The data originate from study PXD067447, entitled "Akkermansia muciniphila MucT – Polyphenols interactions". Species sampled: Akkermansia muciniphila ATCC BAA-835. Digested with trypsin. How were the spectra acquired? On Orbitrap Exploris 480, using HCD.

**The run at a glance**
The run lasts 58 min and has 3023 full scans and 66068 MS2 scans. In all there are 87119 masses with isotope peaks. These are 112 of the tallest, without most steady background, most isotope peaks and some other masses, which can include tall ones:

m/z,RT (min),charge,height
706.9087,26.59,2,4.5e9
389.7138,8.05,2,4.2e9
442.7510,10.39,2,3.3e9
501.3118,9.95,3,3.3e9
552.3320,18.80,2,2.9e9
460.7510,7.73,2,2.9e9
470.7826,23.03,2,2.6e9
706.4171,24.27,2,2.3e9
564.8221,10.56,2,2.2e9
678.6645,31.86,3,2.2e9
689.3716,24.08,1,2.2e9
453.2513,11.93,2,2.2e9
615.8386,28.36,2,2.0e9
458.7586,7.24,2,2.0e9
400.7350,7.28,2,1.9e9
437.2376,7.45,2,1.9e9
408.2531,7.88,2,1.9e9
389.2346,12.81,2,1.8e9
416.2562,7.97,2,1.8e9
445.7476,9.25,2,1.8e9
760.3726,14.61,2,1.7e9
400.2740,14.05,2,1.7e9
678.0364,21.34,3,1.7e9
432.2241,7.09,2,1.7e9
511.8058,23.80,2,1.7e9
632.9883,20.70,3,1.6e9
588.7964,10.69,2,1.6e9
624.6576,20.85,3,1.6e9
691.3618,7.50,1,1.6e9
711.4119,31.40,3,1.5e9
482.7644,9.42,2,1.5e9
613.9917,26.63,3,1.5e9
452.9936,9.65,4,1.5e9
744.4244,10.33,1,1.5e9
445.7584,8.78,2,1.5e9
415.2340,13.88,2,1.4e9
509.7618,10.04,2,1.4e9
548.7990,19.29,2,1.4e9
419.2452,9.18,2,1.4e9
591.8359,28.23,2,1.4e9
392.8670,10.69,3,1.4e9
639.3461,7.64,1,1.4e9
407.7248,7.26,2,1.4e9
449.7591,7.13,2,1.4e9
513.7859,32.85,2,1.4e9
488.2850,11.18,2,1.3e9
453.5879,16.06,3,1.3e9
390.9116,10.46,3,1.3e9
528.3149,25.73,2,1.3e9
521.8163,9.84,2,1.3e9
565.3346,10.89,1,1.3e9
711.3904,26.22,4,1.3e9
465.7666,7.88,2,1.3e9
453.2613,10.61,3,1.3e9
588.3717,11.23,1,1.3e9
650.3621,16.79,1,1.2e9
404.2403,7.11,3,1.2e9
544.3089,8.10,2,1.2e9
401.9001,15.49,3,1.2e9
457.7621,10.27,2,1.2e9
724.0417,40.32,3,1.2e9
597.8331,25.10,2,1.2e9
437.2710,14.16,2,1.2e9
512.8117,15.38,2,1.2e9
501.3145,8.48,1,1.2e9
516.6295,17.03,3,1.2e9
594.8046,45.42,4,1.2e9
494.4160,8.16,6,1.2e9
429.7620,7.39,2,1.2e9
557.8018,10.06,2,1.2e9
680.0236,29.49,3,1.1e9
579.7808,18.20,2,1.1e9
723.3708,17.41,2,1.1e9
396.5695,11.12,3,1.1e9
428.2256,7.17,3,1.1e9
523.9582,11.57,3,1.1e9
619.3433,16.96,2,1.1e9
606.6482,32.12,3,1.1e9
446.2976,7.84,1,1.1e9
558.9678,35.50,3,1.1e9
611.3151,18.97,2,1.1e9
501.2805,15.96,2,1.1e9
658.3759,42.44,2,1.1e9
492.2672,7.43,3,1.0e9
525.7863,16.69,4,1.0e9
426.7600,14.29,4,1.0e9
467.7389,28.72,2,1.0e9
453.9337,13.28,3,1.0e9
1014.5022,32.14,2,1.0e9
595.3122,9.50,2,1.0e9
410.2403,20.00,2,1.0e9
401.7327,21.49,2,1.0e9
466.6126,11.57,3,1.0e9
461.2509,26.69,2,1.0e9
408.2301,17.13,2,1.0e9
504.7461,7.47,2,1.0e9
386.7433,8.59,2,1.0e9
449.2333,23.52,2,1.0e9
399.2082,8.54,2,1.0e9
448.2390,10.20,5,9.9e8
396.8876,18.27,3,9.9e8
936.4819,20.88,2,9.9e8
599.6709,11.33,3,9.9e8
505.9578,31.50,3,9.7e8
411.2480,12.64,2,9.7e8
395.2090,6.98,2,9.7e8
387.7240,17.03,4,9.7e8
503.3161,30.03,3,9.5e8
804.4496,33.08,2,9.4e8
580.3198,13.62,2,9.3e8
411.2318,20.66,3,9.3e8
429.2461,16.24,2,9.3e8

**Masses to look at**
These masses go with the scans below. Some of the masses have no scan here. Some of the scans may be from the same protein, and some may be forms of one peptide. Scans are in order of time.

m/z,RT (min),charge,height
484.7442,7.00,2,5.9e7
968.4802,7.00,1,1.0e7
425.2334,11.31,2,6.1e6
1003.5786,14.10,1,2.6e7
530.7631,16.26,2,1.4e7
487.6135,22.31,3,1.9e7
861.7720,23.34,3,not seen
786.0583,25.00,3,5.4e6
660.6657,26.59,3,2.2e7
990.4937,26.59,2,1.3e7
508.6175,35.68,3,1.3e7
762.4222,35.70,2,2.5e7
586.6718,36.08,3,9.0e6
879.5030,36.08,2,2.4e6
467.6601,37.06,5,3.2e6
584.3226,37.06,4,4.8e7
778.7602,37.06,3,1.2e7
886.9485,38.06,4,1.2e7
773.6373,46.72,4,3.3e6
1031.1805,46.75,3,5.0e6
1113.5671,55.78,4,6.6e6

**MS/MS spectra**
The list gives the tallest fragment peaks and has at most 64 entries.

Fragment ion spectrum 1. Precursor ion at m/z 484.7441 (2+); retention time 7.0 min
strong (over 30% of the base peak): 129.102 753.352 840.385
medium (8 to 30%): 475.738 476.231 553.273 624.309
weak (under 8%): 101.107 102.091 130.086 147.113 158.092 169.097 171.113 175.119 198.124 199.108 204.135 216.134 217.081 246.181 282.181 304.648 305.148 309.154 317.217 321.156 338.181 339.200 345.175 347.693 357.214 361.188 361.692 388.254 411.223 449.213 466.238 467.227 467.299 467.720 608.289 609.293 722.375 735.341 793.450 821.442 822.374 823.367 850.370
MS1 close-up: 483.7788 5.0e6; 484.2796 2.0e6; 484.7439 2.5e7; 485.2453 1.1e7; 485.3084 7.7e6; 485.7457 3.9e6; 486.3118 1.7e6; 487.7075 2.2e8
Identified fragments:
101.11	a1
158.09	y1-NH3
175.12	y1
198.12	b2-H2O
199.11	b2-NH3
216.13	b2
217.08	int. SE
321.16	y2-NH3
338.18	y2
345.18	b3
449.21	y3-NH3
466.24	y3
475.74	prec-H2O++
476.23	prec-NH3++
553.27	y4
624.31	y5
735.34	y6-H2O
753.35	y6
822.37	y7-H2O
840.39	y7
Peptide: KSEASQYR, 99%
From: Tetratricopeptide TPR_2 repeat protein (Amuc_1240, B2URI0)

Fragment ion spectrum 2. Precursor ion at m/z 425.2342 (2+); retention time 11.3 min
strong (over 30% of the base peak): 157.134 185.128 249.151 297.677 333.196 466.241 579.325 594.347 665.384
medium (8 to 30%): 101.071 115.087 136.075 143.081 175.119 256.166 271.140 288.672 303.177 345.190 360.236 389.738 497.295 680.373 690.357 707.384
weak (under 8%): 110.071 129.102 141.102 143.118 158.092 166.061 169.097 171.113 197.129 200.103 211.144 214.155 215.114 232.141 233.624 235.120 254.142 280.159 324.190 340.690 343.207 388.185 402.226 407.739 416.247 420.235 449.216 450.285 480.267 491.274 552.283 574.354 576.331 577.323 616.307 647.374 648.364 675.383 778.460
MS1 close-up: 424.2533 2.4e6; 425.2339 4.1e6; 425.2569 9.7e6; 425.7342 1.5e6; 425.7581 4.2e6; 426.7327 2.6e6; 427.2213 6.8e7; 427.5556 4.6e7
Identified fragments:
101.07	immonium Q
115.09	a2
136.08	immonium Y
143.08	b2
158.09	y1-NH3
175.12	y1
215.11	y2-NH3
232.14	y2
233.62	y4++
271.14	b3
303.18	y3
449.22	y4-NH3
466.24	y4
579.33	y5
690.36	y6-NH3
707.38	y6
Peptide: AAQIYAGR, 99%
From: Tetratricopeptide TPR_2 repeat protein (Amuc_1240, B2URI0)

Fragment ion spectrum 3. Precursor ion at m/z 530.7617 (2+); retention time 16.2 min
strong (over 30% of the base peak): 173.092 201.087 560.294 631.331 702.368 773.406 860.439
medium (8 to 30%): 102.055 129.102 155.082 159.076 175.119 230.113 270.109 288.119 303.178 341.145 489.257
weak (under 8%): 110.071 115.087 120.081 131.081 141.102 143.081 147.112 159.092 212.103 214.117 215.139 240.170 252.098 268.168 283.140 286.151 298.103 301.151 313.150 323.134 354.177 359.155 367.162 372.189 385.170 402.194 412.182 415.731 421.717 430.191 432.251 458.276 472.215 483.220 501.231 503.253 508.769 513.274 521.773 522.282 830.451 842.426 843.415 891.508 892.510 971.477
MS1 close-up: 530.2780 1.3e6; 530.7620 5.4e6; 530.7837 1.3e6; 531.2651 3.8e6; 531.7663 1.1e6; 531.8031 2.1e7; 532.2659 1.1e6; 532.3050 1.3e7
Identified fragments:
102.06	immonium E
115.09	int. AA-CO
131.08	int. SA-CO
143.08	int. AA
159.08	int. SA
159.09	immonium W
173.09	a2
175.12	y1
201.09	b2
212.10	int. SAA-H2O
214.12	int. AAA
230.11	int. SAA
270.11	b3-H2O
286.15	y2-NH3
288.12	b3
301.15	int. SAAA
303.18	y2
341.15	b4-H2O
359.16	b4
412.18	b5-H2O
421.72	y8-H2O++
430.19	b5
483.22	b6-H2O
489.26	y3
501.23	b6
560.29	y4
631.33	y5
702.37	y6
773.41	y7
842.43	y8-H2O
843.42	y8-NH3
860.44	y8
971.48	y9-H2O
Peptide: AESAAAAWQR, 99%
From: Tetratricopeptide TPR_2 repeat protein (Amuc_1240, B2URI0)

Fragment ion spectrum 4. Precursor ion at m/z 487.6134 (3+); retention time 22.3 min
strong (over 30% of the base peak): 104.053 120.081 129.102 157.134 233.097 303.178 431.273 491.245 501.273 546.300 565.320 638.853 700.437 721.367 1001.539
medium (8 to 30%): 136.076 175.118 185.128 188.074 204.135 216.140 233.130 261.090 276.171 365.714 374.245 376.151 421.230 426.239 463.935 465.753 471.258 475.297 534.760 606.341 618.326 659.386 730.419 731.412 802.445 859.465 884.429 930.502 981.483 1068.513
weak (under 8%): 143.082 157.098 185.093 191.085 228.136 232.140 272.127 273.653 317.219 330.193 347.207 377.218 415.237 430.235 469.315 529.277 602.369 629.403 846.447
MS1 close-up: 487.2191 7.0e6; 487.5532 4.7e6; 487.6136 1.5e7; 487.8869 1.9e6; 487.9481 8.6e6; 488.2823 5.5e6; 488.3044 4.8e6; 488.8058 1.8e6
Identified fragments:
120.08	immonium F
143.08	int. AA
157.13	a2
175.12	y1
185.13	b2
216.14	y4++
232.14	y2
272.13	int. AAE
273.65	y5++
276.17	int. FK
303.18	y3
330.19	y6++
347.21	int. FKA
365.71	y7++
377.22	y11+++
421.23	y8-H2O++
426.24	y12+++
430.24	y8++
431.27	y4
463.94	y13+++
465.75	y9++
501.27	y10++
529.28	y5-NH3
546.30	y5
565.32	y11++
602.37	b6
606.34	b12-H2O++
638.85	y12++
659.39	y6
730.42	y7
731.41	b7
802.45	b8
859.47	y8
930.50	y9
1001.54	y10
Peptide: ALFKAAEALDKAGR, 99%
From: Tetratricopeptide TPR_2 repeat protein (Amuc_1240, B2URI0)
Another precursor seems to contribute: MEMSPYDMTKAR/3 at m/z 487.22, with b2 261.09, y4 475.30, y6 721.37, y7 884.43, y8 981.48, y9 1068.51

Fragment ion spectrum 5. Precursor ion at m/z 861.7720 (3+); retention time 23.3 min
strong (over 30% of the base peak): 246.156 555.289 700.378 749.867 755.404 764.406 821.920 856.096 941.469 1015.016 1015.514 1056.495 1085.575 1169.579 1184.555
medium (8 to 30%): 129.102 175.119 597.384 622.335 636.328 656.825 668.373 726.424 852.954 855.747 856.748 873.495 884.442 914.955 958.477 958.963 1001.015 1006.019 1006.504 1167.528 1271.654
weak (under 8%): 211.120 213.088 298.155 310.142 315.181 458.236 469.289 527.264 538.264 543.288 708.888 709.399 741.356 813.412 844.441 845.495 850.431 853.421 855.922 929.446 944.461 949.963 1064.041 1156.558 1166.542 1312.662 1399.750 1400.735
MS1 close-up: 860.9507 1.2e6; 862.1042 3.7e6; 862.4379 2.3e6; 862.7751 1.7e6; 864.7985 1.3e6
Identified fragments:
175.12	y1
211.12	b2-NH3
213.09	int. PD
246.16	y2
310.14	int. PPD
315.18	int. WK
458.24	y4
469.29	b4
527.26	int. PDWK
538.26	y5-NH3
543.29	b9++
555.29	y5
597.38	b5
636.33	b10++
656.83	y12++
668.37	y6
700.38	b11++
709.40	b6-NH3
726.42	b6
741.36	y13-NH3++
749.87	y13++
755.40	y7
764.41	b12++
813.41	b13-NH3++
821.92	b13++
845.50	a7
850.43	b14++
856.10	prec-NH3+++
873.50	b7
884.44	y8
914.96	b15++
929.45	y16++
941.47	y9
949.96	b16-NH3++
958.48	b16++
1006.50	b17-NH3++
1015.02	b17++
1015.51	b17++ M+1
1056.50	y10
1085.58	b9
1166.54	y11-H2O
1167.53	y11-NH3
1169.58	b20++
1184.56	y11
1271.65	b10
1312.66	y12
1399.75	b11
Peptide: ARLQKEFPDWKQDGESLPPDAR, 99%
From: Tetratricopeptide TPR_2 repeat protein (Amuc_1240, B2URI0)

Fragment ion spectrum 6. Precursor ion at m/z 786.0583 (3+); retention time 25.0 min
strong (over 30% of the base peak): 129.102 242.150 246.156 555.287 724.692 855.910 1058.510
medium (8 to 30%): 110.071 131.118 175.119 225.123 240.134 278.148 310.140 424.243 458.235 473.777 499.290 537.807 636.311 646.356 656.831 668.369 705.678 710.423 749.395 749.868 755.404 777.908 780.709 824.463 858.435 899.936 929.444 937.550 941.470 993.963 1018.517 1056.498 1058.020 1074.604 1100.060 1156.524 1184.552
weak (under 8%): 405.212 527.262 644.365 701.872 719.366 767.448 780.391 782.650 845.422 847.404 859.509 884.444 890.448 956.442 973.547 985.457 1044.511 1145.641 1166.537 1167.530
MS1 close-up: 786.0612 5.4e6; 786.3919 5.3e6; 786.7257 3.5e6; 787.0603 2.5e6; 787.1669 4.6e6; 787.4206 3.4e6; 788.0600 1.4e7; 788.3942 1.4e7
Compared with scan 5, this peptide measures about 227.14 Da lighter. Shared peaks include that scan's y7, y8, y9, y10, y11, y12++, y13++ and y16++. Moved by the same mass: that scan's b4 to 242.15 (b2 here), b6 to 499.29 (b4 here), b7 to 646.36 (b5 here), b9 to 858.44 (b7 here), b10 to 1044.51 (b8 here).
Identified fragments:
175.12	y1
225.12	b2-NH3
242.15	b2
246.16	y2
278.15	y5++
310.14	int. PPD
405.21	int. KEF
458.24	y4
499.29	b4
527.26	int. PDWK
555.29	y5
646.36	b5
656.83	y12++
668.37	y6
705.68	y18+++
749.87	y13++
755.40	y7
780.39	prec-NH3+++
847.40	y15-NH3++
855.91	y15++
858.44	b7
884.44	y8
929.44	y16++
941.47	y9
985.46	y17-NH3++
993.96	y17++
1044.51	b8
1056.50	y10
1058.02	y18++
1166.54	y11-H2O
1167.53	y11-NH3
1184.55	y11
Peptide: LQKEFPDWKQDGESLPPDAR, 99%
From: Tetratricopeptide TPR_2 repeat protein (Amuc_1240, B2URI0)

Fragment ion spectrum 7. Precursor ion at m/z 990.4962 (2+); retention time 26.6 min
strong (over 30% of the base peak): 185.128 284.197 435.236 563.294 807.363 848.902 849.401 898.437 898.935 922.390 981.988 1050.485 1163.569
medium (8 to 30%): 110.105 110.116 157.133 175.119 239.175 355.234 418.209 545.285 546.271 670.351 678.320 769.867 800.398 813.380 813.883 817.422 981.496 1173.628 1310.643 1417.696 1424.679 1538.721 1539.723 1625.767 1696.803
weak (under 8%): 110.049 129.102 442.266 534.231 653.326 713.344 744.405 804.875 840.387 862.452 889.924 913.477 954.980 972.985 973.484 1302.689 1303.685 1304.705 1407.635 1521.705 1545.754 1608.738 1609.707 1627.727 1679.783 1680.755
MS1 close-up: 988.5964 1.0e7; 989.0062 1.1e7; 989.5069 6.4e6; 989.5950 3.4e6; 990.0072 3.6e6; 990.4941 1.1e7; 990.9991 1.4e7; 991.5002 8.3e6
Identified fragments:
157.13	a2
175.12	y1
185.13	b2
284.20	b3
355.23	b4
418.21	y3-NH3
435.24	y3
442.27	b5
545.29	y4-H2O
546.27	y4-NH3
563.29	y4
653.33	b7-NH3
670.35	b7
678.32	y5
769.87	y12++
800.40	b8-NH3
804.88	y13-NH3++
807.36	y6
813.38	y13++
813.88	y13++ M+1
817.42	b8
840.39	y14-NH3++
848.90	y14++
849.40	y14++ M+1
889.92	y15-NH3++
898.44	y15++
898.94	y15++ M+1
913.48	b9-NH3
922.39	y7
954.98	y16++
981.50	prec-H2O++
981.99	prec-NH3++
1050.49	y8
1163.57	y9
1173.63	b11
1310.64	y10
1417.70	b13
1424.68	y11
1521.71	y12-NH3
1538.72	y12
1539.72	y12 M+1
1545.75	b14
1608.74	y13-NH3
1625.77	y13
1696.80	y14
Peptide: ALVASNNFLKDEDQPYR, 99%
From: Tetratricopeptide TPR_2 repeat protein (Amuc_1240, B2URI0)

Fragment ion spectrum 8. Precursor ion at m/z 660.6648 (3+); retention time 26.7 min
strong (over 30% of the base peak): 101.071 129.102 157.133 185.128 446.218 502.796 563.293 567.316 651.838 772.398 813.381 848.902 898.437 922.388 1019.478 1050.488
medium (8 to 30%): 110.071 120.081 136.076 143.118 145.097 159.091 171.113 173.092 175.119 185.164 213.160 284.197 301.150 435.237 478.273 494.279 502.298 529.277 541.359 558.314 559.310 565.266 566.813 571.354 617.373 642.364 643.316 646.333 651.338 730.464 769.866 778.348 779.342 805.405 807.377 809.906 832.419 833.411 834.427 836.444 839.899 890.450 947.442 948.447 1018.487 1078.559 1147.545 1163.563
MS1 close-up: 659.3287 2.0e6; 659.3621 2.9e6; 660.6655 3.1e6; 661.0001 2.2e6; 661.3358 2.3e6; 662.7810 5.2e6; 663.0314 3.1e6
The same neutral mass as scan 7, at another charge and at about the same time. Shared peaks include scan 7's y4, y7, y8, y9, y12++, y13++, y14++ and y15++.
Identified fragments:
101.07	immonium Q
120.08	immonium F
136.08	immonium Y
143.12	int. VA-CO
157.13	a2
171.11	int. VA
175.12	y1
185.13	b2
185.16	int. LV-CO
213.16	int. LV
284.20	b3
435.24	y3
563.29	y4
643.32	b12-NH3++
651.84	b12++
769.87	y12++
813.38	y13++
839.90	y14-H2O++
848.90	y14++
898.44	y15++
922.39	y7
1050.49	y8
1163.56	y9
Peptide: ALVASNNFLKDEDQPYR, 99%
From: Tetratricopeptide TPR_2 repeat protein (Amuc_1240, B2URI0)

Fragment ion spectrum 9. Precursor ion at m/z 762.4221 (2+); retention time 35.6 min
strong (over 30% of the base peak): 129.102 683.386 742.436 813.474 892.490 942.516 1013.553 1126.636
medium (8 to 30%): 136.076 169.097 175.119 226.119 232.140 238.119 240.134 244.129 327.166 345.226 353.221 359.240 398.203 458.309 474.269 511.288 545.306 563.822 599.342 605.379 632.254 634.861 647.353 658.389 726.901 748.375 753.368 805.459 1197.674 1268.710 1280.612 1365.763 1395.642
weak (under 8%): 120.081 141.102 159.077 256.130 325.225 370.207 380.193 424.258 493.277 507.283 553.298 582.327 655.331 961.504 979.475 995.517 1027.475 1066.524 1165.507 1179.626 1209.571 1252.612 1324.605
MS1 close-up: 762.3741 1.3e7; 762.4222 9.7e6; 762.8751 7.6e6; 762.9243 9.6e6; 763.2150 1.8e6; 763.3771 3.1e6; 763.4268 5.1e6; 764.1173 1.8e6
Identified fragments:
120.08	immonium F
141.10	int. PA-CO
159.08	b2
169.10	int. PA
175.12	y1
232.14	y2
238.12	b3-H2O
240.13	int. PAA
256.13	b3
327.17	b4
345.23	y3
353.22	int. PAAL
370.21	a5
380.19	b5-H2O
398.20	b5
424.26	int. PAALA
458.31	y4
493.28	b6-H2O
507.28	y9++
511.29	b6
553.30	int. PAALAE
563.82	y10++
582.33	b7
599.34	y11++
605.38	y5
634.86	y12++
683.39	y13++
726.90	y14++
742.44	y6
813.47	y7
942.52	y8
1013.55	y9
1066.52	b11
1126.64	y10
1179.63	b12
1197.67	y11
1268.71	y12
1365.76	y13
Peptide: ASPAALAEAHFLLGR, 99%
From: Tetratricopeptide TPR_2 repeat protein (Amuc_1240, B2URI0)

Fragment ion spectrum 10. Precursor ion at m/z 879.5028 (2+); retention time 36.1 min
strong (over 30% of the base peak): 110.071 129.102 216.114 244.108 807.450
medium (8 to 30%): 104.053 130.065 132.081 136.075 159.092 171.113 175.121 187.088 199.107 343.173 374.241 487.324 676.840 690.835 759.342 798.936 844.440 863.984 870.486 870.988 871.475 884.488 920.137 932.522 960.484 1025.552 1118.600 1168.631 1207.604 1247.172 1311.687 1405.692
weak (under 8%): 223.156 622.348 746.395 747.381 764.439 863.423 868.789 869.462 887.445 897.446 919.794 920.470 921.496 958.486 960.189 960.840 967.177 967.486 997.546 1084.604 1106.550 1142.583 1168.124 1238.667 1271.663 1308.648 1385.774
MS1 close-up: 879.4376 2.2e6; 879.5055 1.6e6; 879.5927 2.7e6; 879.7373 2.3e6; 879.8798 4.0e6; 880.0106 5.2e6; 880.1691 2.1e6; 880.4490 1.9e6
Identified fragments:
104.05	immonium M
129.10	y1-H2O
343.17	b3
374.24	y4
487.32	y5
759.34	b7
870.49	prec-H2O++
870.99	prec-NH3++
887.45	b8
958.49	b9
1271.66	b12
Peptide: RADGMLDKASILLGLGK, 90%
From: Tetratricopeptide TPR_2 repeat protein (Amuc_1240, B2URI0)

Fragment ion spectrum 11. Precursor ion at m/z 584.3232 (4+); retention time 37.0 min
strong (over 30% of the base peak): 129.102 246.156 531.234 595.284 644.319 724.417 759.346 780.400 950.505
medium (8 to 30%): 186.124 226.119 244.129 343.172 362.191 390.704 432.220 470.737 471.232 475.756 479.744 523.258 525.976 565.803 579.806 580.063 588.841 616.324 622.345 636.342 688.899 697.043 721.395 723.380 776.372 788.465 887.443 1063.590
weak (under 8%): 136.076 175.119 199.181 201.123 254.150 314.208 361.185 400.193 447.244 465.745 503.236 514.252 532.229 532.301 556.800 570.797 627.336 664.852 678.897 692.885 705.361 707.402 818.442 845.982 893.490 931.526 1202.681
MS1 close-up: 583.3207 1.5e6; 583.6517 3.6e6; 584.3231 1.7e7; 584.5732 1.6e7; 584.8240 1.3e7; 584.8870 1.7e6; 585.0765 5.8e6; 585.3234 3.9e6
Compared with scan 10, the neutral mass is about 576.27 Da heavier. The peaks in common include scan 10's b3, b7 and b8. Shifted by that mass: that scan's y4 to 950.51 (y9 here), y5 to 1063.59 (y10 here).
Identified fragments:
136.08	immonium Y
175.12	y1
186.12	int. GK
201.12	int. SI
244.13	int. DK
246.16	y2
314.21	int. SIL
343.17	b3
361.19	y3
362.19	y6++
390.70	y7++
400.19	b4
432.22	y4
447.24	y8++
470.74	b9-H2O++
471.23	b9-NH3++
475.76	y9++
479.74	b9++
503.24	a5
514.25	b10-H2O++
523.26	b10++
525.98	y15+++
531.23	b5
532.30	y10++
570.80	b11-H2O++
579.81	b11++
580.06	prec-NH3++++
588.84	y11++
595.28	y5
616.32	a6
627.34	b12-H2O++
636.34	b12++
644.32	b6
688.90	y13++
692.89	b13++
697.04	b20+++
721.40	b14++
723.38	y6
724.42	y14++
759.35	b7
780.40	y7
788.47	y15++
845.98	y16++
887.44	b8
893.49	y8
950.51	y9
1063.59	y10
Peptide: RADGMLDKASILLGLGKYADAR, 99%
From: Tetratricopeptide TPR_2 repeat protein (Amuc_1240, B2URI0)

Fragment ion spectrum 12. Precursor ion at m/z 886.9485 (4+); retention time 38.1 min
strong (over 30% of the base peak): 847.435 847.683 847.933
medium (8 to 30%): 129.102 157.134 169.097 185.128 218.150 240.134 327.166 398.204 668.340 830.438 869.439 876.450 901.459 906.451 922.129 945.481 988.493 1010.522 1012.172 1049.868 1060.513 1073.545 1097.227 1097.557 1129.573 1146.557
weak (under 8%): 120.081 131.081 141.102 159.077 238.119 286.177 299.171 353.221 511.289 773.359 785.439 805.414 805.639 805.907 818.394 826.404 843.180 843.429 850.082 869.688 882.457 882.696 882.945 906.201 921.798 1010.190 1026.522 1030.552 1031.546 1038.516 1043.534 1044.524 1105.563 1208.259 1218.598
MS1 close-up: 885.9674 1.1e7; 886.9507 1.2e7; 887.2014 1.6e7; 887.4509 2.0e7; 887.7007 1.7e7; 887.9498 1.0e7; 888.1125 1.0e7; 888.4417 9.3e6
Relative to scan 9, this peptide measures about 2020.94 Da heavier. Shared peaks include scan 9's b2, b4, b5 and b6.
Identified fragments:
120.08	immonium F
129.10	y1-H2O
131.08	a2
159.08	b2
218.15	y2
238.12	b3-H2O
240.13	int. PAA
299.17	a4
327.17	b4
353.22	int. PAAL
398.20	b5
511.29	b6
668.34	y12++
773.36	y7
818.39	y15++
847.44	y32++++
847.68	y32++++ M+1
847.93	y32++++ M+2
882.46	prec-H2O++++
882.70	prec-NH3++++
882.95	prec-NH3++++ M+1
901.46	b10-H2O
921.80	y25+++
922.13	y25+++ M+1
945.48	y26+++
988.49	y27+++
1010.52	b20-H2O++
1012.17	y28+++
1049.87	y29+++
1060.51	y10
1073.55	y30+++
1097.23	y31+++
1097.56	y31+++ M+1
1105.56	b22++
1129.57	y32+++
Peptide: ASPAALAEAHFLLGRAAFDQGDFKSSISHMAEAK, 90%
From: Tetratricopeptide TPR_2 repeat protein (Amuc_1240, B2URI0)

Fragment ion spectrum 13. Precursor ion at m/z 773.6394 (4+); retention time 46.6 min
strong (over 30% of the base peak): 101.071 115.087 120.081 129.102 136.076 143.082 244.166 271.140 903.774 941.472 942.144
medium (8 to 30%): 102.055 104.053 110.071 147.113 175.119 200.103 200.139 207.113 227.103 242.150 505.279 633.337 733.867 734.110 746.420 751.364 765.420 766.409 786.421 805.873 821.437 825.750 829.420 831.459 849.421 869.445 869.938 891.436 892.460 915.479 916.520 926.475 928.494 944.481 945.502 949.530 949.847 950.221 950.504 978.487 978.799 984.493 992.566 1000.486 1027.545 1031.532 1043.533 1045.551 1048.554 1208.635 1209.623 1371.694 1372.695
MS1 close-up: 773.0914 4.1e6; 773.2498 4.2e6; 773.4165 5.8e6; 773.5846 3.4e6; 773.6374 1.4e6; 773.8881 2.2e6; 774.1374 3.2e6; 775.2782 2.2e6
Identified fragments:
101.07	immonium Q
102.06	immonium E
104.05	immonium M
115.09	a2
120.08	immonium F
129.10	y1-H2O
136.08	immonium Y
143.08	b2
147.11	y1
244.17	y2
271.14	b3
505.28	y4
633.34	y5
746.42	y6
831.46	b8
916.52	y8
1000.49	y17-H2O++
1027.55	y9-H2O
1045.55	y9
1208.64	y10
1371.69	y11
1372.70	y11 M+1
Peptide: AAQIYAGRQDMANMAKYYEGLIQNFPK, 90%
From: Tetratricopeptide TPR_2 repeat protein (Amuc_1240, B2URI0)

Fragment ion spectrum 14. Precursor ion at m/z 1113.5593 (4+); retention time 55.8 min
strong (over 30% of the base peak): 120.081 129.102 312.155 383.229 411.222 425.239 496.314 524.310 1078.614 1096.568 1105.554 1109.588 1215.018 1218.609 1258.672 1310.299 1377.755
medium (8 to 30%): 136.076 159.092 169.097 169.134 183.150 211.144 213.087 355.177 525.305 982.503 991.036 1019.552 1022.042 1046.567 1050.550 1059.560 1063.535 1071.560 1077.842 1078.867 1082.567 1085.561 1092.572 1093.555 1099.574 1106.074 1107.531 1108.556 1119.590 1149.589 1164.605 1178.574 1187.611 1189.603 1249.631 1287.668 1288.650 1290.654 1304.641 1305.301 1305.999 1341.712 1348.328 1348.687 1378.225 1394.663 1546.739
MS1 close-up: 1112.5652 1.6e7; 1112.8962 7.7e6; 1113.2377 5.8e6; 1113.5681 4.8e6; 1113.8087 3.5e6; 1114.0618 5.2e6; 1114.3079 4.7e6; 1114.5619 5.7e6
Identified fragments:
129.10	y1-H2O
136.08	immonium Y
159.09	immonium W
169.13	a2
312.16	b3
383.23	a4
411.22	b4
496.31	a5
524.31	b5
1149.59	b21++
1187.61	y10
Peptide: VPDVIPAWLGLQAYGMKDLETADKYMTWATQNDQLQNVK, 60%
From: Tetratricopeptide TPR_2 repeat protein (Amuc_1240, B2URI0), if the peptide is right

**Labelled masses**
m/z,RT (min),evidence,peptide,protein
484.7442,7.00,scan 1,KSEASQYR,Tetratricopeptide TPR_2 repeat protein (B2URI0)
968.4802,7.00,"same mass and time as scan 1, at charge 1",KSEASQYR,Tetratricopeptide TPR_2 repeat protein (B2URI0)
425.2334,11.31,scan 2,AAQIYAGR,Tetratricopeptide TPR_2 repeat protein (B2URI0)
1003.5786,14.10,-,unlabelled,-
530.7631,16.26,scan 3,AESAAAAWQR,Tetratricopeptide TPR_2 repeat protein (B2URI0)
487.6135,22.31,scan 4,ALFKAAEALDKAGR,Tetratricopeptide TPR_2 repeat protein (B2URI0)
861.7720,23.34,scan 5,ARLQKEFPDWKQDGESLPPDAR,Tetratricopeptide TPR_2 repeat protein (B2URI0)
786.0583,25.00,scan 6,LQKEFPDWKQDGESLPPDAR,Tetratricopeptide TPR_2 repeat protein (B2URI0)
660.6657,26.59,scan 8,ALVASNNFLKDEDQPYR,Tetratricopeptide TPR_2 repeat protein (B2URI0)
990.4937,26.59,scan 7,ALVASNNFLKDEDQPYR,Tetratricopeptide TPR_2 repeat protein (B2URI0)
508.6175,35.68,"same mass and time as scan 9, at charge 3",ASPAALAEAHFLLGR,Tetratricopeptide TPR_2 repeat protein (B2URI0)
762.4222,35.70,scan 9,ASPAALAEAHFLLGR,Tetratricopeptide TPR_2 repeat protein (B2URI0)
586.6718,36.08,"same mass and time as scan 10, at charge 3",RADGMLDKASILLGLGK,Tetratricopeptide TPR_2 repeat protein (B2URI0)
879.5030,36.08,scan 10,RADGMLDKASILLGLGK,Tetratricopeptide TPR_2 repeat protein (B2URI0)
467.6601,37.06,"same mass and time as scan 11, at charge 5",RADGMLDKASILLGLGKYADAR,Tetratricopeptide TPR_2 repeat protein (B2URI0)
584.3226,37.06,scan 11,RADGMLDKASILLGLGKYADAR,Tetratricopeptide TPR_2 repeat protein (B2URI0)
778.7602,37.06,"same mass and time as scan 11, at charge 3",RADGMLDKASILLGLGKYADAR,Tetratricopeptide TPR_2 repeat protein (B2URI0)
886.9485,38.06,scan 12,ASPAALAEAHFLLGRAAFDQGDFKSSISHMAEAK,Tetratricopeptide TPR_2 repeat protein (B2URI0)
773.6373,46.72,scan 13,AAQIYAGRQDMANMAKYYEGLIQNFPK,Tetratricopeptide TPR_2 repeat protein (B2URI0)
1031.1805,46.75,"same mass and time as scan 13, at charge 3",AAQIYAGRQDMANMAKYYEGLIQNFPK,Tetratricopeptide TPR_2 repeat protein (B2URI0)
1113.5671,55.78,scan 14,VPDVIPAWLGLQAYGMKDLETADKYMTWATQNDQLQNVK (uncertain),"Tetratricopeptide TPR_2 repeat protein (B2URI0), if the peptide is right"

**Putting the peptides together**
- Scans 1, 2, 3, 4, 5, 6, 7, 8, 9, 10, 11, 12 and 13: 12 peptides of Tetratricopeptide TPR_2 repeat protein (Amuc_1240, B2URI0). These scans cover residues 483-553, 657-695 and 752-795 of its 795 residues. Scan 14 may belong here too.